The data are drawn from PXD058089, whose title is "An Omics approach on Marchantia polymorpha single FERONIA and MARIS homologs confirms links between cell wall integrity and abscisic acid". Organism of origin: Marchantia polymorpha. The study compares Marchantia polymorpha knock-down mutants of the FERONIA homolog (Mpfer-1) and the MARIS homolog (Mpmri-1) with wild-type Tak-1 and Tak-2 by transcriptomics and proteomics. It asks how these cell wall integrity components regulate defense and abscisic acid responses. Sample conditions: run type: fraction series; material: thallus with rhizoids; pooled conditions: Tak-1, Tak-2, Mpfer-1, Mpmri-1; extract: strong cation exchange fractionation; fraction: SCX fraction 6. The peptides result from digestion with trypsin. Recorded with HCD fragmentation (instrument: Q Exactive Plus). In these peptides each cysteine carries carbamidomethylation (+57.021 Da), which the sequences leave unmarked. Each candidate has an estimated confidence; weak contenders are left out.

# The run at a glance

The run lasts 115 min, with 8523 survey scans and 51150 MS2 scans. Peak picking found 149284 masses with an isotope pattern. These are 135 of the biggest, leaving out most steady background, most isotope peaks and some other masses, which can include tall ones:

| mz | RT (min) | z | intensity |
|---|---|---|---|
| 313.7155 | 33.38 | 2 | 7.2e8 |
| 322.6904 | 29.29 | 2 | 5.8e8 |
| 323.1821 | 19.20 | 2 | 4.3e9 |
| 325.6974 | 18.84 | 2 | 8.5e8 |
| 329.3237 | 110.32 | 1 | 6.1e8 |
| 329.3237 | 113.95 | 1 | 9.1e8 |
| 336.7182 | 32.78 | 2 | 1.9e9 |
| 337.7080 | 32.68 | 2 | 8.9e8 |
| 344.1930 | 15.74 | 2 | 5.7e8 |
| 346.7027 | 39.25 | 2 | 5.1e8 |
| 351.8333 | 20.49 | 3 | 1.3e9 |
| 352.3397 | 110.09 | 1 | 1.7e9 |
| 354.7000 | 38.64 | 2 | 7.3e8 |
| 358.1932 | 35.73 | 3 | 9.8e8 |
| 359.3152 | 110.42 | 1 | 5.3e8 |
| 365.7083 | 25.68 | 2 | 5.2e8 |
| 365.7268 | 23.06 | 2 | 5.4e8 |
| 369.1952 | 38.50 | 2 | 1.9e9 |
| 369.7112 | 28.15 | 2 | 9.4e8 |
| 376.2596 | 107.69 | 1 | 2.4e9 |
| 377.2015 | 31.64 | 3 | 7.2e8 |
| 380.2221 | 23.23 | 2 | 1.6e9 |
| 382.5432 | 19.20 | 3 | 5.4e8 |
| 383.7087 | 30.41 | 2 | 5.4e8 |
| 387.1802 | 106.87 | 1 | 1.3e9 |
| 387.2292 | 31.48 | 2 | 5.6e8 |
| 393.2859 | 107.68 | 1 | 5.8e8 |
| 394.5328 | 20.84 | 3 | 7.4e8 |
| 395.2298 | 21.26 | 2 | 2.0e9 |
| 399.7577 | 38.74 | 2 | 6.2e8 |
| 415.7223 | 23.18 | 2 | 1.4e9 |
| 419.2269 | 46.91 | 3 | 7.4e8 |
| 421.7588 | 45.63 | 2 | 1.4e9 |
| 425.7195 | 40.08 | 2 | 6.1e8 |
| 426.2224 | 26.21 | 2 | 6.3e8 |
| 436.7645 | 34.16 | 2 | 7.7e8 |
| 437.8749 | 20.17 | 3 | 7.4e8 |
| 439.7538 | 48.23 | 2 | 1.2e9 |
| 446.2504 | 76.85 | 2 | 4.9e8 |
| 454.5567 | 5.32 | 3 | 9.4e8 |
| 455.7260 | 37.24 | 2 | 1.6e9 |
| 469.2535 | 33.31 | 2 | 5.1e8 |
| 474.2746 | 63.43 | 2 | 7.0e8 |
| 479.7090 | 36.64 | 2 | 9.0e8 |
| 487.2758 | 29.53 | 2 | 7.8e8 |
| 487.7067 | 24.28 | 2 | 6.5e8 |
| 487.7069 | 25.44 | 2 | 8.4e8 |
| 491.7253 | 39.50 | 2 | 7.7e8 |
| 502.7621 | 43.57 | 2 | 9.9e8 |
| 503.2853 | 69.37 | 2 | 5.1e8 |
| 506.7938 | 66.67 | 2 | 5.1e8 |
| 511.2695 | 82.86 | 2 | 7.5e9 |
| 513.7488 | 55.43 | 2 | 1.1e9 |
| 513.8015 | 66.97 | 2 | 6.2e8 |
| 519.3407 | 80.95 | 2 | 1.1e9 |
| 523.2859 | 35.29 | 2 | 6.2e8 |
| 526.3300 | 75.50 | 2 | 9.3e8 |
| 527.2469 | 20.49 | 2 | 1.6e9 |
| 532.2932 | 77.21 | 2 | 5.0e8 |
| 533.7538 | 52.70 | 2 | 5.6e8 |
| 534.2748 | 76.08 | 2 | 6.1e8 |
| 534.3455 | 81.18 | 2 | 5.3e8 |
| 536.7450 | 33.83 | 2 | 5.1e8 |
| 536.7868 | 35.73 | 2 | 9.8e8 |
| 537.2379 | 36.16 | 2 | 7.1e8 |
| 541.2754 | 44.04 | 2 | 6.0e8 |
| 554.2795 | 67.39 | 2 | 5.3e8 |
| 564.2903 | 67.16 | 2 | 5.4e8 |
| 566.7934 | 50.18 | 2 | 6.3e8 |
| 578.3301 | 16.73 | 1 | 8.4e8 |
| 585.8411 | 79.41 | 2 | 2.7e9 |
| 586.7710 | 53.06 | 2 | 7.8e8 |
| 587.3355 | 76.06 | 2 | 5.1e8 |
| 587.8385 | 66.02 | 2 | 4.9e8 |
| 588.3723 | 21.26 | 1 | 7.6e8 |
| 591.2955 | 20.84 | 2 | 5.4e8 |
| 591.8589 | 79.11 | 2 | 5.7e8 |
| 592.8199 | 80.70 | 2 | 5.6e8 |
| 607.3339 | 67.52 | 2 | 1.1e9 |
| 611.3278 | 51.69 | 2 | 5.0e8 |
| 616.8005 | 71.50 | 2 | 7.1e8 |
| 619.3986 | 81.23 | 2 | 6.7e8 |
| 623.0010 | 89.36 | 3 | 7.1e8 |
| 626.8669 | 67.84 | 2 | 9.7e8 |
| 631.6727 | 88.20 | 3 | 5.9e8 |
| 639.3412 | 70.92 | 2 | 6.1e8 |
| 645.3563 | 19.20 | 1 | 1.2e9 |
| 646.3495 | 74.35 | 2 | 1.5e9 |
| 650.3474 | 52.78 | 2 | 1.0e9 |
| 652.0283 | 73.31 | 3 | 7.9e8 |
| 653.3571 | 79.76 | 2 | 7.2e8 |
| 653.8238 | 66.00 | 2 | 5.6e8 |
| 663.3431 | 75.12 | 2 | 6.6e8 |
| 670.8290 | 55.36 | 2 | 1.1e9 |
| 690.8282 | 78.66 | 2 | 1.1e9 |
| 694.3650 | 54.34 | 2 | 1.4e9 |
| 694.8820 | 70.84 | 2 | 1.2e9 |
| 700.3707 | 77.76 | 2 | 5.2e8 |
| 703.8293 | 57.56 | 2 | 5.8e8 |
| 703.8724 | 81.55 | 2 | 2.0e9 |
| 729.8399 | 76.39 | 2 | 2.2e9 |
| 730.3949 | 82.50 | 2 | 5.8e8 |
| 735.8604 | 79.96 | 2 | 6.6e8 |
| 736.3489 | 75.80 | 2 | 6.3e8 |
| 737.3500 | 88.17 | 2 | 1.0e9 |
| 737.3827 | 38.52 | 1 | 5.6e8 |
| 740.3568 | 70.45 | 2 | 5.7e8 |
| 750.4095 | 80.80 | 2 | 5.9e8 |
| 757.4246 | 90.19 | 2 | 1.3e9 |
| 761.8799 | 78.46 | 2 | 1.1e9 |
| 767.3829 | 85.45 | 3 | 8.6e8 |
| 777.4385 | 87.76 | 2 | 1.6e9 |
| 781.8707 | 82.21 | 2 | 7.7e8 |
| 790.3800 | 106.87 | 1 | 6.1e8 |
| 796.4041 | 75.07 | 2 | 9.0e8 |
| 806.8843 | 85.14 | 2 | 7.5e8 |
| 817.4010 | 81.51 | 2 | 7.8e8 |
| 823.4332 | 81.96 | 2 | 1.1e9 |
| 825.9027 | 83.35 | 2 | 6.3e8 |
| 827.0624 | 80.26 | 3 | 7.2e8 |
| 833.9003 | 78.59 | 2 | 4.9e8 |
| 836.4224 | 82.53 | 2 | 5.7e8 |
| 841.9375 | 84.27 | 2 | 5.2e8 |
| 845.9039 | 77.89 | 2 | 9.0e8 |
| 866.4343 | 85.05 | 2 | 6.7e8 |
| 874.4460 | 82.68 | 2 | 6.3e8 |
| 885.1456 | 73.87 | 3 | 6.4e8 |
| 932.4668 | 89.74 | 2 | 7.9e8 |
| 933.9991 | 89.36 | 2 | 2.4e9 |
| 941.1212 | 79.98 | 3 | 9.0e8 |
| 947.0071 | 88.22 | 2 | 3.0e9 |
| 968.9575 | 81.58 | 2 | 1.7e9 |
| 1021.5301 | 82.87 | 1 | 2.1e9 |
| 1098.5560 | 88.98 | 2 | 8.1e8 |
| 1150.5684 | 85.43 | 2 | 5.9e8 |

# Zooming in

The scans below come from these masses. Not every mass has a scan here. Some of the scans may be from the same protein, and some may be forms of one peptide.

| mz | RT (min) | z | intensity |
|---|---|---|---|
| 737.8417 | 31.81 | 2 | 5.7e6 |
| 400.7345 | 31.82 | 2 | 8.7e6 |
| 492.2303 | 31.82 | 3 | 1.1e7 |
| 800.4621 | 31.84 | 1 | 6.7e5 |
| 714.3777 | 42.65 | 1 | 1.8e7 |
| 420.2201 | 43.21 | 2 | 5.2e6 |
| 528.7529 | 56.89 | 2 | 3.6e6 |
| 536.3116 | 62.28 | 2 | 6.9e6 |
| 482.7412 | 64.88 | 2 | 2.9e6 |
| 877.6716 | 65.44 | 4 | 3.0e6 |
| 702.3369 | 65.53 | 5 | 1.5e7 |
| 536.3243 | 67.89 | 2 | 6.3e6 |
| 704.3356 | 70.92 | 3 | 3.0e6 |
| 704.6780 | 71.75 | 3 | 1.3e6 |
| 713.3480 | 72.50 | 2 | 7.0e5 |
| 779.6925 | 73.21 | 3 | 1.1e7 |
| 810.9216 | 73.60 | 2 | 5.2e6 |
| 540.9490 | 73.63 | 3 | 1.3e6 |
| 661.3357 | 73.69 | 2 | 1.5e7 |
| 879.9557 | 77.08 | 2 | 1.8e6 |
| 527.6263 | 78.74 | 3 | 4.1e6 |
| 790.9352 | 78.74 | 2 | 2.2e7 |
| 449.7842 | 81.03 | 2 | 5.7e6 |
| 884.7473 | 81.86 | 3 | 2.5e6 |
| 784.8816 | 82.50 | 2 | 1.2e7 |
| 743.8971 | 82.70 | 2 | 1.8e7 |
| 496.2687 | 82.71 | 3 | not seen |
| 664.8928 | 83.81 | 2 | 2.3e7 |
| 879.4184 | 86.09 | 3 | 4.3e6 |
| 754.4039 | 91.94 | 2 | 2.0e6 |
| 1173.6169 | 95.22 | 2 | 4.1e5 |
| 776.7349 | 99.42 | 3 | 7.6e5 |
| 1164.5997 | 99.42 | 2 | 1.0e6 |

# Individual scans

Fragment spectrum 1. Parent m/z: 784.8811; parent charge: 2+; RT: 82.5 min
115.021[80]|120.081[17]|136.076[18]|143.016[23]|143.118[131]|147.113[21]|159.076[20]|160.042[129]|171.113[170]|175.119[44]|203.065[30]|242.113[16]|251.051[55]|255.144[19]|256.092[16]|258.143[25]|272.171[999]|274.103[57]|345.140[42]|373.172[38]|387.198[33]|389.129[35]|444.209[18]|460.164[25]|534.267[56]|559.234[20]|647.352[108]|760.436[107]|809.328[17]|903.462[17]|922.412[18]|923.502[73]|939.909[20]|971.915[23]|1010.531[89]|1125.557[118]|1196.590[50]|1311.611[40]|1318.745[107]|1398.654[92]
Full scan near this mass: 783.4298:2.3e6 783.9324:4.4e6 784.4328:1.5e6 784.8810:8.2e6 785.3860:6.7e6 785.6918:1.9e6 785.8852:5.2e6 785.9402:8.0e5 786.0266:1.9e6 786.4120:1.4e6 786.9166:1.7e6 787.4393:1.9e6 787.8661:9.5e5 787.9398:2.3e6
Interpretation: VASDADSYLLFDPR (99%)
Assignments:
175.119	y1
272.171	y2
387.198	y3
534.267	y4
647.352	y5
760.436	y6
923.502	y7
1010.531	y8
1125.557	y9
1196.590	y10
1311.611	y11
1398.654	y12
171.113	b2
258.143	b3
373.172	b4
444.209	b5
559.234	b6
809.328	b8
922.412	b9
255.144	y2-NH3
143.118	a2
159.076	int AS
203.065	int SD
256.092	int ASD-H2O
274.103	int ASD
345.140	int ASDA
389.129	int SDAD
120.081	imm(F)
136.076	imm(Y)

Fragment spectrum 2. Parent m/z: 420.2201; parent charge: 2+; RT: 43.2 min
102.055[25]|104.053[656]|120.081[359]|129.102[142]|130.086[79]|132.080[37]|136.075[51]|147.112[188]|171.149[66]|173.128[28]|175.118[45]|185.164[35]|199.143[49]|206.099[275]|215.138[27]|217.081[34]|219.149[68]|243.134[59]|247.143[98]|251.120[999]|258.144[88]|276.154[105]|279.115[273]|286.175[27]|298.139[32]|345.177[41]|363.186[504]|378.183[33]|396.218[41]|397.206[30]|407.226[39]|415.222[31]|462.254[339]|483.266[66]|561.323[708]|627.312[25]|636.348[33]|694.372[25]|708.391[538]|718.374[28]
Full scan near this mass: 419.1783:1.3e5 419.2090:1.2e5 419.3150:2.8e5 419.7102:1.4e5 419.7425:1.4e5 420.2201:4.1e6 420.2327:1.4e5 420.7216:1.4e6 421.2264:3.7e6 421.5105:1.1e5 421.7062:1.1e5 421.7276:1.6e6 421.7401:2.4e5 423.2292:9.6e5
Interpretation: MFVVSEK (99%)
Assignments:
147.112	y1
276.154	y2
363.186	y3
462.254	y4
561.323	y5
708.391	y6
279.115	b2
378.183	b3
129.102	y1-H2O
130.086	y1-NH3
258.144	y2-H2O
345.177	y3-H2O
251.120	a2
171.149	int VV-CO
199.143	int VV
217.081	int SE
219.149	int FV-CO
247.143	int FV
286.175	int VVS
102.055	imm(E)
104.053	imm(M)
120.081	imm(F)

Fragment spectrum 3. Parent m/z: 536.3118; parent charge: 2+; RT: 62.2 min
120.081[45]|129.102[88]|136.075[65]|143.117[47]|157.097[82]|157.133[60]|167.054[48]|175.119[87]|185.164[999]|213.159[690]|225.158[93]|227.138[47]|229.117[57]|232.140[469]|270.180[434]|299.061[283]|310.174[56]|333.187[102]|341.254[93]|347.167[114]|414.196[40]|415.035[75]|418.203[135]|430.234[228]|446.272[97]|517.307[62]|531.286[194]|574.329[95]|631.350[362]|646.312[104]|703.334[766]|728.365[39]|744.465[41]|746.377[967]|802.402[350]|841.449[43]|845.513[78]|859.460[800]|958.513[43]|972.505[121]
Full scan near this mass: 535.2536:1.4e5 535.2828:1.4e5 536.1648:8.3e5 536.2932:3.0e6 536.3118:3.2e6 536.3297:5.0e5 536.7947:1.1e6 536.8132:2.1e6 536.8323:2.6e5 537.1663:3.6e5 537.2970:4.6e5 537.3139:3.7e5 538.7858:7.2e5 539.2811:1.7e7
Interpretation: LVLN[Deamidated]GGAITGR (99%)
Assignments:
175.119	y1
232.140	y2
333.187	y3
446.272	y4
517.307	y5
574.329	y6
631.350	y7
746.377	y8
859.460	y9
430.234	y9++
213.159	b2
728.365	y8-H2O
841.449	y9-H2O
185.164	a2
229.117	int LN[Deamidated]

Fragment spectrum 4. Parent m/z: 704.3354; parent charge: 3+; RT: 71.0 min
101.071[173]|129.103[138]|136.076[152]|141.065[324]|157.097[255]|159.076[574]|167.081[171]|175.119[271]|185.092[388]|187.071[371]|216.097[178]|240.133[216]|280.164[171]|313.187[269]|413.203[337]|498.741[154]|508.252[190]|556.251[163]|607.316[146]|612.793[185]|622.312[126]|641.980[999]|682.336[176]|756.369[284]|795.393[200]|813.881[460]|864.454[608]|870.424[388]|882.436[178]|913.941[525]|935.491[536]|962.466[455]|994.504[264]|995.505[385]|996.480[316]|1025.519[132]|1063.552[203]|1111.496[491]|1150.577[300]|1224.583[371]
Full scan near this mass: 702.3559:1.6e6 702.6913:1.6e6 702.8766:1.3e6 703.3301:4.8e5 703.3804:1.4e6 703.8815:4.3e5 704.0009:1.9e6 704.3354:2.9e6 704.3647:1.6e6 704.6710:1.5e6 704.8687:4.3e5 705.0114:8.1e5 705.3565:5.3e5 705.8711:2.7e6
Interpretation: GEPSLDTSVIDNSSEEKFR as its M+1 isotope (99%)
Assignments:
175.119	y1
795.393	y6
882.436	y7
996.480	y8
498.741	y8++
1111.496	y9
556.251	y9++
1224.583	y10
612.793	y10++
756.369	y13++
813.881	y14++
870.424	y15++
913.941	y16++
962.466	y17++
641.980	y17+++
187.071	b2
159.076	a2
157.097	int PS-CO
167.081	int PS-H2O
185.092	int PS
413.203	int PSLD

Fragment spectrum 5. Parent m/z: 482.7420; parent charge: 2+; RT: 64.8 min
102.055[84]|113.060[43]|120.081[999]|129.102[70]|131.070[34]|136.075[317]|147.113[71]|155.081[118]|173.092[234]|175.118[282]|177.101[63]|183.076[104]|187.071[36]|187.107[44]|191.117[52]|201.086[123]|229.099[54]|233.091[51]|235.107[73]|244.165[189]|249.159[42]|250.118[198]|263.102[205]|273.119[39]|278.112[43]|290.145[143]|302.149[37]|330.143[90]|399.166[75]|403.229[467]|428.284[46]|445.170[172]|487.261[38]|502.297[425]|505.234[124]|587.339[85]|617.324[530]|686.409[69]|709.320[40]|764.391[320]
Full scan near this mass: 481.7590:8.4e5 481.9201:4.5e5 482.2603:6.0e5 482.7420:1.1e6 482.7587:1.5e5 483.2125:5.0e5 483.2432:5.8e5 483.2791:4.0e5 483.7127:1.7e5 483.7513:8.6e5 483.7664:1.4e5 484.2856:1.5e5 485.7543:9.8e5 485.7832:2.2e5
Interpretation: EAFDVLDR (99%)
Assignments:
175.118	y1
290.145	y2
403.229	y3
502.297	y4
617.324	y5
764.391	y6
201.086	b2
273.119	y2-NH3
183.076	b2-H2O
330.143	b3-H2O
445.170	b4-H2O
102.055	a1
173.092	a2
235.107	int FD-CO
263.102	int FD
120.081	imm(F)

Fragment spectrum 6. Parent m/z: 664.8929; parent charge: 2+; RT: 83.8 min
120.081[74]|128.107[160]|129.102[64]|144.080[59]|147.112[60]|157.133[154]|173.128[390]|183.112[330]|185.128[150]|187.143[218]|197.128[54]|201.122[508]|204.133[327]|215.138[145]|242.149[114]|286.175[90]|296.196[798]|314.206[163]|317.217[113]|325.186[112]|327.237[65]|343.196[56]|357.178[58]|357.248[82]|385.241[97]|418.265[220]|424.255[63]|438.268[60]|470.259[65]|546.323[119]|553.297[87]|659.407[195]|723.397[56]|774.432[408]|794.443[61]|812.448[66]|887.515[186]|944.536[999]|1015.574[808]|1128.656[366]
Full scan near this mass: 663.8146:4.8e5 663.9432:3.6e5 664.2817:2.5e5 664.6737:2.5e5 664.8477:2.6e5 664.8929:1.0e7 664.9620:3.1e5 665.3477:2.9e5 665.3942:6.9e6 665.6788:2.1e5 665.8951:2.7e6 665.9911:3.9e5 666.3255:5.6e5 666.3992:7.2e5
Interpretation: VTLAGLDLQTIGK (99%)
Assignments:
147.112	y1
204.133	y2
317.217	y3
418.265	y4
546.323	y5
659.407	y6
774.432	y7
887.515	y8
944.536	y9
1015.574	y10
1128.656	y11
201.122	b2
314.206	b3
385.241	b4
129.102	y1-H2O
183.112	b2-H2O
296.196	b3-H2O
424.255	b5-H2O
173.128	a2
357.248	a4
157.133	int LA-CO
185.128	int LA
187.143	int TL-CO
197.128	int TL-H2O
215.138	int TL
242.149	int LQ
286.175	int TLA
325.186	int LQT-H2O
343.196	int LQT
357.178	int DLQ
470.259	int LDLQ

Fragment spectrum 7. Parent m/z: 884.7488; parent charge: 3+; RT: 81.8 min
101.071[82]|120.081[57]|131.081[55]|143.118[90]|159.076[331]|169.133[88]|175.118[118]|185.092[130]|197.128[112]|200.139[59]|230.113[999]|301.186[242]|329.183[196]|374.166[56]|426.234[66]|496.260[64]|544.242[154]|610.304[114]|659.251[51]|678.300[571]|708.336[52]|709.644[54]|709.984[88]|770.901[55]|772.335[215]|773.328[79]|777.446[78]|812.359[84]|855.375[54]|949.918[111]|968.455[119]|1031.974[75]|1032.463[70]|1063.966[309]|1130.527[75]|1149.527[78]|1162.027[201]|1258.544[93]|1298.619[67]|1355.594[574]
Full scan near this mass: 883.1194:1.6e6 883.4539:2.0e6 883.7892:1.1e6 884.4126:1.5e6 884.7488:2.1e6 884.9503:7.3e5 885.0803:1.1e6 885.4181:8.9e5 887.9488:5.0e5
Interpretation: SAAVPVPMPDM[Oxidation]ALPPSFDSDNPSHR as its M+1 isotope (90%)
Assignments:
175.118	y1
496.260	y4
610.304	y5
812.359	y7
1258.544	y11
1355.594	y12
678.300	y12++
949.918	y17++
1063.966	y19++
1162.027	y21++
159.076	b2
230.113	b3
329.183	b4
426.234	b5
131.081	a2
301.186	a4
169.133	int VP-CO
185.092	int PS
197.128	int VP
544.242	int PDM[Oxidation]AL
659.251	int PMPDM[Oxidation]A
120.081	imm(F)

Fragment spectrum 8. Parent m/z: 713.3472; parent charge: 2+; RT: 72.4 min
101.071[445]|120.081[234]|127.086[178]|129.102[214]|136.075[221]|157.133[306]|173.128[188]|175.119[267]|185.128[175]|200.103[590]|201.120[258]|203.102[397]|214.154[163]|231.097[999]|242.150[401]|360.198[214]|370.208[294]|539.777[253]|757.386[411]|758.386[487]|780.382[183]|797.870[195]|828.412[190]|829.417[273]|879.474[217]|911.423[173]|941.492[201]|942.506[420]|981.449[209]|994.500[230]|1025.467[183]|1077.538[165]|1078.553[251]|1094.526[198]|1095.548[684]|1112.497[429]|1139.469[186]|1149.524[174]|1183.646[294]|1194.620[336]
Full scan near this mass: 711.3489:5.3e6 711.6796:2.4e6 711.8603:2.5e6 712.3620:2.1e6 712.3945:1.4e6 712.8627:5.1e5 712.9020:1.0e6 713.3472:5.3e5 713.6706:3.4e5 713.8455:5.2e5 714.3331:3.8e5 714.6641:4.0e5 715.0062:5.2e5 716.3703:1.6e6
Interpretation: LYPATASMVEMGR (50%)
Assignments:
175.119	y1
981.449	y9
1149.524	y11
136.075	imm(Y)

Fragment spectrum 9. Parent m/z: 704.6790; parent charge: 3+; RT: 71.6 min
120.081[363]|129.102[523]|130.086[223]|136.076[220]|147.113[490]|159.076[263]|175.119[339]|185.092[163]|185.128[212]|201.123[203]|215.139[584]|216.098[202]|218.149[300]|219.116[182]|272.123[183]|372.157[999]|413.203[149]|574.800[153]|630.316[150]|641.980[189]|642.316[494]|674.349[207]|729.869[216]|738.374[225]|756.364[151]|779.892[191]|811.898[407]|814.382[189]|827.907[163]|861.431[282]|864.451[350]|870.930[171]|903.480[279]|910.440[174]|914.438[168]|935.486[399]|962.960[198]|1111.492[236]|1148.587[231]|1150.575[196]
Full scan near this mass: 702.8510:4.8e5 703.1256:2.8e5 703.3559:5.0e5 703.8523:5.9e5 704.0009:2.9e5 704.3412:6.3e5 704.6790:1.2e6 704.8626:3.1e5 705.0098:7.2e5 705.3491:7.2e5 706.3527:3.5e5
Interpretation: GEPSLDTSVIDNSSEEKFR as its M+2 isotope (30%) / GEPSLDTSVIDN[Deamidated]SSEEKFR as its M+1 isotope (20%) / TNEIMATQISERDEYALK (15%)
Assignments (best match):
175.119	y1
1111.492	y9
756.364	y13++
641.980	y17+++
861.431	y15-H2O++
159.076	a2
120.081	imm(F)
642.316	y17+++ iso1

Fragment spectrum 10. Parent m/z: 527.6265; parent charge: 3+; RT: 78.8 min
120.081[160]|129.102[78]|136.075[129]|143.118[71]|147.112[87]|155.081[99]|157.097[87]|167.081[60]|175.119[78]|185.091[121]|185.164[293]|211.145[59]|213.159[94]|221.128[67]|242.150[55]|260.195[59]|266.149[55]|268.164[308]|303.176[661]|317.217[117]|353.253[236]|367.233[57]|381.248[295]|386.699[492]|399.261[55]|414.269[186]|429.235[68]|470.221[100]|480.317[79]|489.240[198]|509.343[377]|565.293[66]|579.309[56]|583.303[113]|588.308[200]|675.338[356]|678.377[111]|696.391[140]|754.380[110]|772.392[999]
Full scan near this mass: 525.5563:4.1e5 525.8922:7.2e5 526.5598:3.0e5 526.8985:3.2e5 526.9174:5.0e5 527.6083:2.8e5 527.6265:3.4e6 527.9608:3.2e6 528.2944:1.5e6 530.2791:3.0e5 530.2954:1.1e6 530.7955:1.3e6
Interpretation: VIDTPGLLPSVADQR (99%)
Assignments:
175.119	y1
303.176	y2
489.240	y4
588.308	y5
675.338	y6
772.392	y7
386.699	y7++
213.159	b2
429.235	b4
583.303	b6
696.391	b7
754.380	y7-H2O
565.293	b6-H2O
678.377	b7-H2O
185.164	a2
155.081	int PG
157.097	int PS-CO
167.081	int PS-H2O
185.091	int PS
211.145	int LP
268.164	int PGL
381.248	int PGLL
470.221	int PSVAD

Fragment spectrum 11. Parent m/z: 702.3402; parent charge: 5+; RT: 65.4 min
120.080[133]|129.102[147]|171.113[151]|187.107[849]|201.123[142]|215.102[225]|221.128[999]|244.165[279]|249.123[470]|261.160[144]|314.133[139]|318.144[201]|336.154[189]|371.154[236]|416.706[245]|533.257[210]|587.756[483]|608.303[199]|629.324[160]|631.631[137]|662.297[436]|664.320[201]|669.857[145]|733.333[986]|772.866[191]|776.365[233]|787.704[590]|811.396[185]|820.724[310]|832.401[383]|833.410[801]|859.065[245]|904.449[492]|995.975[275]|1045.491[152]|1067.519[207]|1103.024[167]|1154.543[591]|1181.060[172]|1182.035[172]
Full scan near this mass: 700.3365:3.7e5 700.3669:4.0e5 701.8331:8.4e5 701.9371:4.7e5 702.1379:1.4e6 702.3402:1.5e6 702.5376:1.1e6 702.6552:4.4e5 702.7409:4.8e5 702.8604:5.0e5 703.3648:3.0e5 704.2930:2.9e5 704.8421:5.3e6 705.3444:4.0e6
Interpretation: DVPSEPEHVPKDVPSEPEHVPSEGVVAEEEQK as its M+2 isotope (90%)
Assignments:
533.257	y4
662.297	y5
733.333	y6
832.401	y7
416.706	y7++
631.631	y17+++
215.102	b2
608.303	b11++
1103.024	b20++
859.065	b24+++
129.102	y1-H2O
187.107	a2
314.133	int PSE
371.154	int PSEG
833.410	y7 iso1

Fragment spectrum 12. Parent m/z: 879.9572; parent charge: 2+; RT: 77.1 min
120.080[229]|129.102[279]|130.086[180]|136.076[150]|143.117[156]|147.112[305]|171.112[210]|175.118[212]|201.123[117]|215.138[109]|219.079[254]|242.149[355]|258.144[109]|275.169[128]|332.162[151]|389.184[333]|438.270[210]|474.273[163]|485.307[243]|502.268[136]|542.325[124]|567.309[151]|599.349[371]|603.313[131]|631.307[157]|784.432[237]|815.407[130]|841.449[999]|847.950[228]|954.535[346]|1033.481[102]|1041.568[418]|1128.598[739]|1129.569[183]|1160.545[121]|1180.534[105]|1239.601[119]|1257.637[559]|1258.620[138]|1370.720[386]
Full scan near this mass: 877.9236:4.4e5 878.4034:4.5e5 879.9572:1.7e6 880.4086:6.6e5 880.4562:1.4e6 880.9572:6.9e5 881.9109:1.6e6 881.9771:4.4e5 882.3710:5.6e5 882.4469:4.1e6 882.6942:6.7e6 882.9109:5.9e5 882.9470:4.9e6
Interpretation: GIAM[Oxidation]LESSLGGQGGPLQK (99%)
Assignments:
147.112	y1
275.169	y2
485.307	y4
542.325	y5
599.349	y6
784.432	y8
841.449	y9
954.535	y10
1041.568	y11
1128.598	y12
1257.637	y13
1370.720	y14
171.112	b2
242.149	b3
389.184	b4
502.268	b5
631.307	b6
1160.545	b12
129.102	y1-H2O
130.086	y1-NH3
258.144	y2-NH3
438.270	b5-CH4SO
567.309	b6-CH4SO
143.117	a2
474.273	a5
603.313	a6
847.950	prec-CH4SO++
201.123	int SL
219.079	int AM[Oxidation]
332.162	int IAM[Oxidation]

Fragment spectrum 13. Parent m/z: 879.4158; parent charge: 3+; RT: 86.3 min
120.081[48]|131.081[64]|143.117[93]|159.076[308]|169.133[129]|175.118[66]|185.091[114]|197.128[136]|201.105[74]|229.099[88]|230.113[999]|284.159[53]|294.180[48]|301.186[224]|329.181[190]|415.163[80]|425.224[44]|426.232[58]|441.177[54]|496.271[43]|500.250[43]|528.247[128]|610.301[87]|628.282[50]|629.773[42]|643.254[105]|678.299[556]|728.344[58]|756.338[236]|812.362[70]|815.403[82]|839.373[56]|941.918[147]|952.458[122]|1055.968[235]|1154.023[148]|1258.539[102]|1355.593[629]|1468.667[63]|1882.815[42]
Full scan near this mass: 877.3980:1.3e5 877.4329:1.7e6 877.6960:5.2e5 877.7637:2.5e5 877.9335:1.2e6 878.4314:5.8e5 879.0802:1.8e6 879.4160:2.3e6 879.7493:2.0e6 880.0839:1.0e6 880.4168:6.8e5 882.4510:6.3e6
Interpretation: SAAVPVPMPDMALPPSFDSDNPSHR as its M+1 isotope (99%)
Assignments:
175.118	y1
610.301	y5
812.362	y7
1258.539	y11
629.773	y11++
1355.593	y12
678.299	y12++
1468.667	y13
1882.815	y17
941.918	y17++
1055.968	y19++
1154.023	y21++
159.076	b2
230.113	b3
329.181	b4
426.232	b5
131.081	a2
301.186	a4
169.133	int VP-CO
185.091	int PS
197.128	int VP
201.105	int PM-CO
229.099	int PM
294.180	int PVP
415.163	int PDMA
441.177	int PMPD
528.247	int PDMAL
643.254	int PMPDMA
120.081	imm(F)

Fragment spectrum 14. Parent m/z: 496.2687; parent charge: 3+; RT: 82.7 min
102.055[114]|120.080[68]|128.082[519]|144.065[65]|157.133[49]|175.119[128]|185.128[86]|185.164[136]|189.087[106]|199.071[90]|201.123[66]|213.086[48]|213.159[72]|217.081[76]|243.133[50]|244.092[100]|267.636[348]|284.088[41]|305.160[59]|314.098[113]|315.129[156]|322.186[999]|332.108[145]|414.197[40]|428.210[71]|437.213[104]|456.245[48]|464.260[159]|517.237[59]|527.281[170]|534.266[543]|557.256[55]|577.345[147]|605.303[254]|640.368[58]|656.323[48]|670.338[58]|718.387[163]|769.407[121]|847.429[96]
Interpretation: LVDQALEIAPDFR (99%)
Assignments:
175.119	y1
322.186	y2
437.213	y3
534.266	y4
267.636	y4++
605.303	y5
718.387	y6
847.429	y7
213.159	b2
456.245	b4
527.281	b5
640.368	b6
769.407	b7
305.160	y2-NH3
517.237	y4-NH3
185.164	a2
157.133	int AL-CO
185.128	int AL
213.086	int PD
243.133	int LE
244.092	int DQ
315.129	int DQA
414.197	int VDQA
428.210	int DQAL
102.055	imm(E)
120.080	imm(F)

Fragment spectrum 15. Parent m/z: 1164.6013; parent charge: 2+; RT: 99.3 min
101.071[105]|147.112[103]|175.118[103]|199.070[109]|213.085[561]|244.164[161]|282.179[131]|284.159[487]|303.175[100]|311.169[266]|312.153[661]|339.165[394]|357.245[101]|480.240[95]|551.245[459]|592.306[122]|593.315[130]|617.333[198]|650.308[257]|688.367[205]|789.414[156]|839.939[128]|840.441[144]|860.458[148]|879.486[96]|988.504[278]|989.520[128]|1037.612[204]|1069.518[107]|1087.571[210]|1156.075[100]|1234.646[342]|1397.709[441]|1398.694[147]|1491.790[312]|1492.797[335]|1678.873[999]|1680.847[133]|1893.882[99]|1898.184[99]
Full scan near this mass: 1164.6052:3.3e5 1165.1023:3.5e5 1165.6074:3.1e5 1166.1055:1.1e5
Interpretation: [Gln->pyro-Glu]-QNIPDVPAIYFVQATASNIQR (99%)
Assignments:
175.118	y1
303.175	y2
617.333	y5
688.367	y6
789.414	y7
860.458	y8
988.504	y9
1087.571	y10
1234.646	y11
1397.709	y12
1678.873	y15
839.939	y15++
339.165	b3
551.245	b5
650.308	b6
1492.797	y13-H2O
311.169	a3
1156.075	prec-NH3++
213.085	int PD
282.179	int PAI
312.153	int PDV
480.240	int PDVPA
592.306	int PAIYF
101.071	imm(Q)
840.441	y15++ iso1

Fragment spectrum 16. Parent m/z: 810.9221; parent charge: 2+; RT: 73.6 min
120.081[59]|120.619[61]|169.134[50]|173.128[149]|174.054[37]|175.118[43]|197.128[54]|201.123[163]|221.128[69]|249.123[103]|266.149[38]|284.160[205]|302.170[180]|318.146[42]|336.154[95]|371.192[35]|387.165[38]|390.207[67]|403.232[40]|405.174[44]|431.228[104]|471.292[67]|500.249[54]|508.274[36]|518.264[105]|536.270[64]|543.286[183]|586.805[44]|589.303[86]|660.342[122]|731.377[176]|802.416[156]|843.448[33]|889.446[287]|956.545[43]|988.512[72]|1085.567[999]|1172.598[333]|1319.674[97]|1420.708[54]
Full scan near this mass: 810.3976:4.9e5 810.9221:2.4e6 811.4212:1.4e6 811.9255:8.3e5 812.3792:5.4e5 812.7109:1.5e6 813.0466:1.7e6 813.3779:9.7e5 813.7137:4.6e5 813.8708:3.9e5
Interpretation: SITFSPVSAAAAQAGSR (99%)
Assignments:
175.118	y1
390.207	y4
518.264	y5
589.303	y6
660.342	y7
731.377	y8
802.416	y9
889.446	y10
988.512	y11
1085.567	y12
543.286	y12++
1172.598	y13
586.805	y13++
1319.674	y14
1420.708	y15
201.123	b2
302.170	b3
536.270	b5
284.160	b3-H2O
431.228	b4-H2O
173.128	a2
508.274	a5
169.134	int PV-CO
197.128	int PV
221.128	int TF-CO
249.123	int TF
318.146	int TFS-H2O
336.154	int TFS
371.192	int SPVS
120.081	imm(F)

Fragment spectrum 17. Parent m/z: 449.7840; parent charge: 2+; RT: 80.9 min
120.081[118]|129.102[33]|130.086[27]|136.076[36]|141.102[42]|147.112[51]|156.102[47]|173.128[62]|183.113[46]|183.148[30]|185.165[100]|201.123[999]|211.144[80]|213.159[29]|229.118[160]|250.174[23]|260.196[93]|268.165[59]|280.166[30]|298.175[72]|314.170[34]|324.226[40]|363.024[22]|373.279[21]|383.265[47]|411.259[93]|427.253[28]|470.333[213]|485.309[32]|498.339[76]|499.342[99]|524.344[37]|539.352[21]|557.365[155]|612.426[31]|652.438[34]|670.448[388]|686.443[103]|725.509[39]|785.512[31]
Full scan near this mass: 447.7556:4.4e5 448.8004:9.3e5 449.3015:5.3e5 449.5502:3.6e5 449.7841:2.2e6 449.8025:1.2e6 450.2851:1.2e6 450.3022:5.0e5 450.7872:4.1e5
Interpretation: DILSPLIK (99%)
Assignments:
147.112	y1
260.196	y2
373.279	y3
470.333	y4
557.365	y5
670.448	y6
229.118	b2
129.102	y1-H2O
130.086	y1-NH3
539.352	y5-H2O
652.438	y6-H2O
383.265	y7-H2O++
201.123	a2
183.148	int PL-CO
211.144	int PL
280.166	int LSP-H2O
298.175	int LSP
324.226	int PLI
411.259	int ILSP

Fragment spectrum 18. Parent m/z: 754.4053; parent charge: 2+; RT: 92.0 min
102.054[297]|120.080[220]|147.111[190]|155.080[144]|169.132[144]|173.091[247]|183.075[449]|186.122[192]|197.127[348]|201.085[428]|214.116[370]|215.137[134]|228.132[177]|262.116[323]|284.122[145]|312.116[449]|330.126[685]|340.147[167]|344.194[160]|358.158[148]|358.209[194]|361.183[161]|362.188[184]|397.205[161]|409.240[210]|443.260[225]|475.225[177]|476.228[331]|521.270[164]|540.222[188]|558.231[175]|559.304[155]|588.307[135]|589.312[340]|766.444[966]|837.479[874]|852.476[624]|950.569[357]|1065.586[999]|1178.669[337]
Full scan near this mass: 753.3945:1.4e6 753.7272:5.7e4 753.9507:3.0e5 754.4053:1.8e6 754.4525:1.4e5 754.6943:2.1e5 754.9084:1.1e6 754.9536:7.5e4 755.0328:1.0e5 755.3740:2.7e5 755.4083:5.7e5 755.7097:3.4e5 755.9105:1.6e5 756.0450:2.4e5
Interpretation: EAEIDIAPFLYVK (99%)
Assignments:
147.111	y1
409.240	y3
766.444	y6
837.479	y7
950.569	y8
1065.586	y9
1178.669	y10
201.085	b2
330.126	b3
558.231	b5
183.075	b2-H2O
312.116	b3-H2O
540.222	b5-H2O
102.054	a1
173.091	a2
340.147	int EID-H2O
358.158	int EID
358.209	int PFL
397.205	int DIAP
521.270	int PFLY
120.080	imm(F)

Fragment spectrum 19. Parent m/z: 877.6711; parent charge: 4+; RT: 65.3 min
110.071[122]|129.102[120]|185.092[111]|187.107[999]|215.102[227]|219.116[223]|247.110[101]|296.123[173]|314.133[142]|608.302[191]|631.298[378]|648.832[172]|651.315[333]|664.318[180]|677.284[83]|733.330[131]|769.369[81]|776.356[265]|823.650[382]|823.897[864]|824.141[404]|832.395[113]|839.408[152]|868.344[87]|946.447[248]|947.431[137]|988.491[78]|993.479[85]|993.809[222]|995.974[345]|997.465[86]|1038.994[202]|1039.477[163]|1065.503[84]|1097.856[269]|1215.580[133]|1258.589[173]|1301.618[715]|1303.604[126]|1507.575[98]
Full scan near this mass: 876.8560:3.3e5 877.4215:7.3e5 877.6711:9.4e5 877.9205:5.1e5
Interpretation: DVPSEPEHVPKDVPSEPEHVPSEGVVAEEEQK as its M+2 isotope (90%)
Assignments:
733.330	y6
832.395	y7
988.491	y9
1301.618	y12
651.315	y12++
769.369	y14++
1038.994	y19++
839.408	y23+++
993.479	y27+++
1065.503	y29+++
1097.856	y30+++
215.102	b2
1215.580	b11
608.302	b11++
129.102	y1-H2O
187.107	a2
185.092	int PS
296.123	int PSE-H2O
314.133	int PSE
677.284	int PSEPEH
110.071	imm(H)
993.809	y27+++ iso1

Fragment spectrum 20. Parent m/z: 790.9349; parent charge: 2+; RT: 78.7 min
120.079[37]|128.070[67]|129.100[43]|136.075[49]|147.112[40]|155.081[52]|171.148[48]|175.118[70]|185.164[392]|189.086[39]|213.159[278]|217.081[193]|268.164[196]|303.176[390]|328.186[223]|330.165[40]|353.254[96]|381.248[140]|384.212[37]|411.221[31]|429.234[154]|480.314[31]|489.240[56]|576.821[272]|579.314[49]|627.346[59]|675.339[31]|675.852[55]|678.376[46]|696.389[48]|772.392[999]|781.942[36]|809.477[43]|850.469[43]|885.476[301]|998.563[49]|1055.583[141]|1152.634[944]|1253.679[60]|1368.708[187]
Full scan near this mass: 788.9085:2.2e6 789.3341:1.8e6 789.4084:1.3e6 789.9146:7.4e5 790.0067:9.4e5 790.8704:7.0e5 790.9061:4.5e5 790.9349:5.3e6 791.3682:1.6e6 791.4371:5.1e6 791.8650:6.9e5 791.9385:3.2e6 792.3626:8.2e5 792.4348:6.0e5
The same neutral mass as scan 10, in a different charge state and at about the same time. Recurring here: that scan's b2, b4, b7, y1, y2, y4, y6 and y7.
Interpretation: VIDTPGLLPSVADQR (99%)
Assignments:
175.118	y1
303.176	y2
489.240	y4
675.339	y6
772.392	y7
885.476	y8
998.563	y9
1055.583	y10
1152.634	y11
576.821	y11++
1253.679	y12
627.346	y12++
1368.708	y13
213.159	b2
328.186	b3
429.234	b4
696.389	b7
809.477	b8
675.852	y13-H2O++
411.221	b4-H2O
678.376	b7-H2O
185.164	a2
155.081	int PG
189.086	int DT-CO
217.081	int DT
268.164	int PGL
330.165	int IDT
381.248	int PGLL

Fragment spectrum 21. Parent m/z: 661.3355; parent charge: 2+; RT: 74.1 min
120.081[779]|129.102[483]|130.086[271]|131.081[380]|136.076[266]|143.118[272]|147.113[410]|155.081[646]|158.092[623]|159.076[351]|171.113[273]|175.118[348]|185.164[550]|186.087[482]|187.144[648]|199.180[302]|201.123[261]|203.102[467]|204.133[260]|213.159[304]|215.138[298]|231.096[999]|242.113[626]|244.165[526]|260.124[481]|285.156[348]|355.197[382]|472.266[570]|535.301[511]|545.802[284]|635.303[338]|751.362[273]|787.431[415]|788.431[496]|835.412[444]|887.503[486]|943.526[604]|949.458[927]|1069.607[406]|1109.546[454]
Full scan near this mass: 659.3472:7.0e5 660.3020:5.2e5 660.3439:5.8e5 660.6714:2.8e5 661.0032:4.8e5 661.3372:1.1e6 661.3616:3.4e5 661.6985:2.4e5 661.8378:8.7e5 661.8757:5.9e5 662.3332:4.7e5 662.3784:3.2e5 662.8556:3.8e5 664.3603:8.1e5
Interpretation: SATINSIFDEPK (99%)
Assignments:
147.113	y1
244.165	y2
635.303	y5
835.412	y7
159.076	b2
260.124	b3
949.458	b9
129.102	y1-H2O
130.086	y1-NH3
242.113	b3-H2O
355.197	b4-H2O
131.081	a2
120.081	imm(F)

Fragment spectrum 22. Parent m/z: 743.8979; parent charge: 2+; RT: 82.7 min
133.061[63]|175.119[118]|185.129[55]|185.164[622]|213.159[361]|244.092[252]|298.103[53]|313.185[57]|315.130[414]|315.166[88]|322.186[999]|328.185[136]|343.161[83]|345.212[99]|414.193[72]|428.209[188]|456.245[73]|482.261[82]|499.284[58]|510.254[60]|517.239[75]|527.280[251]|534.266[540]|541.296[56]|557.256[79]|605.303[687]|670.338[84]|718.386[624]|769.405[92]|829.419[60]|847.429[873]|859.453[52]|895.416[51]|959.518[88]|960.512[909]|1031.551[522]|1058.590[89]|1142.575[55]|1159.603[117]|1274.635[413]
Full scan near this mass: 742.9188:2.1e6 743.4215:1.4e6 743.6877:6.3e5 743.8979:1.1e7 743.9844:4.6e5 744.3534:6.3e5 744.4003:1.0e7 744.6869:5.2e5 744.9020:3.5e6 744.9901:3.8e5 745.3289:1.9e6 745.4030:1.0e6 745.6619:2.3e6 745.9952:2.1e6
The same neutral mass as scan 14, in a different charge state and at about the same time. Recurring here: that scan's b5, b7, y1, y2, y4, y5, y6 and y7.
Interpretation: LVDQALEIAPDFR (99%)
Assignments:
175.119	y1
322.186	y2
534.266	y4
605.303	y5
718.386	y6
847.429	y7
960.512	y8
1031.551	y9
1159.603	y10
1274.635	y11
213.159	b2
328.185	b3
456.245	b4
527.280	b5
769.405	b7
517.239	y4-NH3
829.419	y7-H2O
1142.575	y10-NH3
510.254	b5-NH3
185.164	a2
499.284	a5
185.129	int AL
244.092	int DQ
313.185	int QAL
315.130	int DQA
343.161	int VDQ

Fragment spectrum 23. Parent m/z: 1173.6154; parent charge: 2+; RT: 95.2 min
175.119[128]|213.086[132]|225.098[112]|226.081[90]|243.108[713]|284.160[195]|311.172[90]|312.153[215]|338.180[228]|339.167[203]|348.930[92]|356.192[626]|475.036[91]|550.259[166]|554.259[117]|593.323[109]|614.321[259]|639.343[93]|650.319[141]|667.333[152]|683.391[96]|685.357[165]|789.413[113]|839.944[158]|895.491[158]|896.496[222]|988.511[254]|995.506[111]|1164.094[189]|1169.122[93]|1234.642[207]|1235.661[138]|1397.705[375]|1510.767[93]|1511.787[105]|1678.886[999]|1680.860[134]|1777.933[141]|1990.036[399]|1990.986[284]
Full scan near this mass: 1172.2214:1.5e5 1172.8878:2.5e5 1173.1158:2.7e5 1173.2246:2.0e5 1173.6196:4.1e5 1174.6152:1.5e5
Interpretation: QNIPDVPAIYFVQATASNIQR as its M+1 isotope (90%)
Assignments:
175.119	y1
789.413	y7
988.511	y9
1234.642	y11
1397.705	y12
1510.767	y13
1678.886	y15
839.944	y15++
1777.933	y16
1990.036	y18
995.506	y18++
243.108	b2
356.192	b3
667.333	b6
225.098	b2-H2O
226.081	b2-NH3
338.180	b3-H2O
339.167	b3-NH3
550.259	b5-H2O
650.319	b6-NH3
639.343	a6
1164.094	prec-H2O++
213.086	int PD
312.153	int PDV
593.323	int PDVPAI

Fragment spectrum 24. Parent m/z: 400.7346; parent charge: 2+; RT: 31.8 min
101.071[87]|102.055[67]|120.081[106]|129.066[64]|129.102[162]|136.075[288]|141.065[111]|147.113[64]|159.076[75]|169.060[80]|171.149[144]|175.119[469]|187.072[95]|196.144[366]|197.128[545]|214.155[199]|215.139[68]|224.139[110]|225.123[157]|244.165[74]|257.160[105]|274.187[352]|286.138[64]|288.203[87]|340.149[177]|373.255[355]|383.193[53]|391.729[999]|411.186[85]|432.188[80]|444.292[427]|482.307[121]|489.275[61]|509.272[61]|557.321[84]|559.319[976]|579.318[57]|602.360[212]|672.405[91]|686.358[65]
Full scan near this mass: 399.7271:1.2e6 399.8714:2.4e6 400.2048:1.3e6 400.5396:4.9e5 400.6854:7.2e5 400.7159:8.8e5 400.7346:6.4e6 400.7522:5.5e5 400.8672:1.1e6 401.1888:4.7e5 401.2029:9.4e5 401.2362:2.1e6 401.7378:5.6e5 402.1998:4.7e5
Interpretation: QLDAVVR (99%)
Assignments:
175.119	y1
274.187	y2
373.255	y3
444.292	y4
559.319	y5
672.405	y6
257.160	y2-NH3
224.139	b2-H2O
225.123	b2-NH3
340.149	b3-NH3
411.186	b4-NH3
509.272	b5-H2O
101.071	a1
214.155	a2
391.729	prec-H2O++
159.076	int DA-CO
187.072	int DA
286.138	int DAV

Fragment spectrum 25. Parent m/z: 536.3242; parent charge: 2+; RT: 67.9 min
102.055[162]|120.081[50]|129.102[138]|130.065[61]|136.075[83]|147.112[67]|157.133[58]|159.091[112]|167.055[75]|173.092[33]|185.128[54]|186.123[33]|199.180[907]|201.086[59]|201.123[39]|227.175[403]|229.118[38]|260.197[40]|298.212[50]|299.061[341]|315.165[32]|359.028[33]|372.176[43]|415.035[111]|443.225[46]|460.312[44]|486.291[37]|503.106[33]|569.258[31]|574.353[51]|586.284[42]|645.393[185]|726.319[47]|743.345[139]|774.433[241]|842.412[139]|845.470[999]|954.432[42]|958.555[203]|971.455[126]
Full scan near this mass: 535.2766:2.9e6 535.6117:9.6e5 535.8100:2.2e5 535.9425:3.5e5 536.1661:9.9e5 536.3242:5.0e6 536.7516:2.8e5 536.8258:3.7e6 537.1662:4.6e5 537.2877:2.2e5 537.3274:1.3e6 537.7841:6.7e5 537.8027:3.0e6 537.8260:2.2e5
Interpretation: ILAEANSLLK (99%)
Assignments:
147.112	y1
260.197	y2
460.312	y4
574.353	y5
645.393	y6
774.433	y7
845.470	y8
958.555	y9
227.175	b2
298.212	b3
129.102	y1-H2O
199.180	a2
157.133	int LA-CO
173.092	int AE-CO
185.128	int LA
201.086	int AE
201.123	int SL
315.165	int NSL
102.055	imm(E)

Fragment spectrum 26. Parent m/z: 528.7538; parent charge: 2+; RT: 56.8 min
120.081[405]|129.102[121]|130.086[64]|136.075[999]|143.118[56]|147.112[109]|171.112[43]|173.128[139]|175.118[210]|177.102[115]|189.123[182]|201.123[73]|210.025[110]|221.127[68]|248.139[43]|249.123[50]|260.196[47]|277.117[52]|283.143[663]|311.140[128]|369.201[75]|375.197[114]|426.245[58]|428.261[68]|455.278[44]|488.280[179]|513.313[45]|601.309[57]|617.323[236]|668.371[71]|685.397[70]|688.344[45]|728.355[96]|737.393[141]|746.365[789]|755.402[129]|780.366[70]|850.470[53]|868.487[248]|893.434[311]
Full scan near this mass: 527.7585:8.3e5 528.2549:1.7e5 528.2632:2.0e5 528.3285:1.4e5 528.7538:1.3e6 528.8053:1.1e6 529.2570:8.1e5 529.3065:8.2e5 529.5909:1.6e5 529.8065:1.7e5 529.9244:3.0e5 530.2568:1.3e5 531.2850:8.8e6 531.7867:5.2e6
Interpretation: YFEELAER (99%)
Assignments:
175.118	y1
375.197	y3
488.280	y4
617.323	y5
746.365	y6
893.434	y7
311.140	b2
728.355	y6-H2O
283.143	a2
249.123	int FE-CO
277.117	int FE
120.081	imm(F)
136.075	imm(Y)

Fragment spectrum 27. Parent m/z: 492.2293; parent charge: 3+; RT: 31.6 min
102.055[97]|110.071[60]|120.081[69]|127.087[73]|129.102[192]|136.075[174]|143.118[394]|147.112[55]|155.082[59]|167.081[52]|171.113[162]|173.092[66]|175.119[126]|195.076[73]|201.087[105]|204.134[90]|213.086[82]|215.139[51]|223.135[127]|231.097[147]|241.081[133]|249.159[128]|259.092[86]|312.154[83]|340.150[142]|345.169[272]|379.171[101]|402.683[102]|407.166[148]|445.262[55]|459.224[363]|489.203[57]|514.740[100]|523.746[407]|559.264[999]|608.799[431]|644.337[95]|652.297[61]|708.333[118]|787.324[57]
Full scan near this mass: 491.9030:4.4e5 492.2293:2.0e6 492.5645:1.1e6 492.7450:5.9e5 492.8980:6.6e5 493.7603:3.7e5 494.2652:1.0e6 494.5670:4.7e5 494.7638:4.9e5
Interpretation: EEVAELDEDNRR (99%)
Assignments:
175.119	y1
445.262	y3
223.135	y3++
345.169	y5++
402.683	y6++
459.224	y7++
523.746	y8++
559.264	y9++
608.799	y10++
259.092	b2
787.324	y6-NH3
514.740	y8-H2O++
241.081	b2-H2O
340.150	b3-H2O
102.055	a1
231.097	a2
143.118	int VA-CO
171.113	int VA
173.092	int AE-CO
201.087	int AE

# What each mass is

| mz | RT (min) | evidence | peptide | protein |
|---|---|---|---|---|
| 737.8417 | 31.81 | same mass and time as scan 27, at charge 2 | EEVAELDEDNRR | AIG1-type G domain-containing protein (A0A176WM66) |
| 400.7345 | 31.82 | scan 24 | QLDAVVR | SM/Sec1-family protein (A0AAF6AWH8) |
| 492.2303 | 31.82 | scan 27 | EEVAELDEDNRR | AIG1-type G domain-containing protein (A0A176WM66) |
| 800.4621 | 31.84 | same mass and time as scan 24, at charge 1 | QLDAVVR | SM/Sec1-family protein (A0AAF6AWH8) |
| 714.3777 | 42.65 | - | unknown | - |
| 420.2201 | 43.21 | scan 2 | MFVVSEK | AIG1-type G domain-containing protein (A0A176WM66) |
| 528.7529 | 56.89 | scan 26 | YFEELAER | AIG1-type G domain-containing protein (A0A176WM66) |
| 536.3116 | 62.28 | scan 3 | LVLN[Deamidated]GGAITGR | AIG1-type G domain-containing protein (A0A176WM66) |
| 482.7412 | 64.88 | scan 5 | EAFDVLDR | EF-hand domain-containing protein (A0AAF6AQU9) |
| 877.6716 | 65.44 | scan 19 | DVPSEPEHVPKDVPSEPEHVPSEGVVAEEEQK as its M+2 isotope | AIG1-type G domain-containing protein (A0A176WM66) |
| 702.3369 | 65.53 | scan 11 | DVPSEPEHVPKDVPSEPEHVPSEGVVAEEEQK as its M+2 isotope | AIG1-type G domain-containing protein (A0A176WM66) |
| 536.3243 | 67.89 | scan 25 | ILAEANSLLK | AIG1-type G domain-containing protein (A0A176WM66) |
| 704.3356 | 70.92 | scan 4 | GEPSLDTSVIDNSSEEKFR as its M+1 isotope | AIG1-type G domain-containing protein (A0A176WM66) |
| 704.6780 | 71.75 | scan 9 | GEPSLDTSVIDNSSEEKFR as its M+2 isotope (only a guess) | AIG1-type G domain-containing protein (A0A176WM66), if the peptide is right |
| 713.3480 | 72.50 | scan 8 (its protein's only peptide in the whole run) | LYPATASMVEMGR (only a guess) | EF-hand domain-containing protein (A0A176WD74), if the peptide is right (rests on one peptide) |
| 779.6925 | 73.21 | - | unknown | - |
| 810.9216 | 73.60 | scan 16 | SITFSPVSAAAAQAGSR | SM/Sec1-family protein (A0AAF6AWH8) |
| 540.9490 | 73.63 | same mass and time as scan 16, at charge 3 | SITFSPVSAAAAQAGSR | SM/Sec1-family protein (A0AAF6AWH8) |
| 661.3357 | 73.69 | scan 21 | SATINSIFDEPK | AIG1-type G domain-containing protein (A0A176WM66) |
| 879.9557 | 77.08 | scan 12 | GIAM[Oxidation]LESSLGGQGGPLQK | Mitochondrial fission 1 protein (A0AAF6BE34) |
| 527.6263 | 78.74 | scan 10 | VIDTPGLLPSVADQR | AIG1-type G domain-containing protein (A0A176WM66) |
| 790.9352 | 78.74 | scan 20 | VIDTPGLLPSVADQR | AIG1-type G domain-containing protein (A0A176WM66) |
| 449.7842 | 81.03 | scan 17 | DILSPLIK | SM/Sec1-family protein (A0AAF6AWH8) |
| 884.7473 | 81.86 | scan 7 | SAAVPVPMPDM[Oxidation]ALPPSFDSDNPSHR as its M+1 isotope | AIG1-type G domain-containing protein (A0A176WM66) |
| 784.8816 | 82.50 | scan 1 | VASDADSYLLFDPR | SM/Sec1-family protein (A0AAF6AWH8) |
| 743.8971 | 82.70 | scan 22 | LVDQALEIAPDFR | Mitochondrial fission 1 protein (A0AAF6BE34) |
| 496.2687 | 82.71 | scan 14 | LVDQALEIAPDFR | Mitochondrial fission 1 protein (A0AAF6BE34) |
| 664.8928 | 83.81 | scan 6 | VTLAGLDLQTIGK | AIG1-type G domain-containing protein (A0A176WM66) |
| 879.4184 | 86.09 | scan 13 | SAAVPVPMPDMALPPSFDSDNPSHR as its M+1 isotope | AIG1-type G domain-containing protein (A0A176WM66) |
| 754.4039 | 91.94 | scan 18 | EAEIDIAPFLYVK | SM/Sec1-family protein (A0AAF6AWH8) |
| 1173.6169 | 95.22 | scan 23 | QNIPDVPAIYFVQATASNIQR as its M+1 isotope | SM/Sec1-family protein (A0AAF6AWH8) |
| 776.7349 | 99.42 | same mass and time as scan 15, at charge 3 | [Gln->pyro-Glu]-QNIPDVPAIYFVQATASNIQR | SM/Sec1-family protein (A0AAF6AWH8) |
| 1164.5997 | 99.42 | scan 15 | [Gln->pyro-Glu]-QNIPDVPAIYFVQATASNIQR | SM/Sec1-family protein (A0AAF6AWH8) |

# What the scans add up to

- Scans 1, 15, 16, 17, 18, 23 and 24: 6 peptides of SM/Sec1-family protein (Mp_3g02060, A0AAF6AWH8). These scans cover residues 9-15, 45-52, 72-92, 456-468, 472-488 and 534-547 of its 620 residues.
- Scans 2, 3, 4, 6, 7, 10, 11, 13, 19, 20, 21, 25, 26 and 27: 11 peptides of AIG1-type G domain-containing protein (AXG93_3296s1110, A0A176WM66). These scans cover residues 161-179, 542-573, 938-949, 976-990, 1133-1142, 1216-1227, 1229-1236, 1282-1306, 1341-1347, 1380-1392 and 1443-1453 of its 1610 residues. Scan 9 may belong here too.
- Scans 12, 14 and 22: 2 peptides of Mitochondrial fission 1 protein (Mp_5g02260, A0AAF6BE34). These scans cover residues 65-82 and 105-117 of its 160 residues.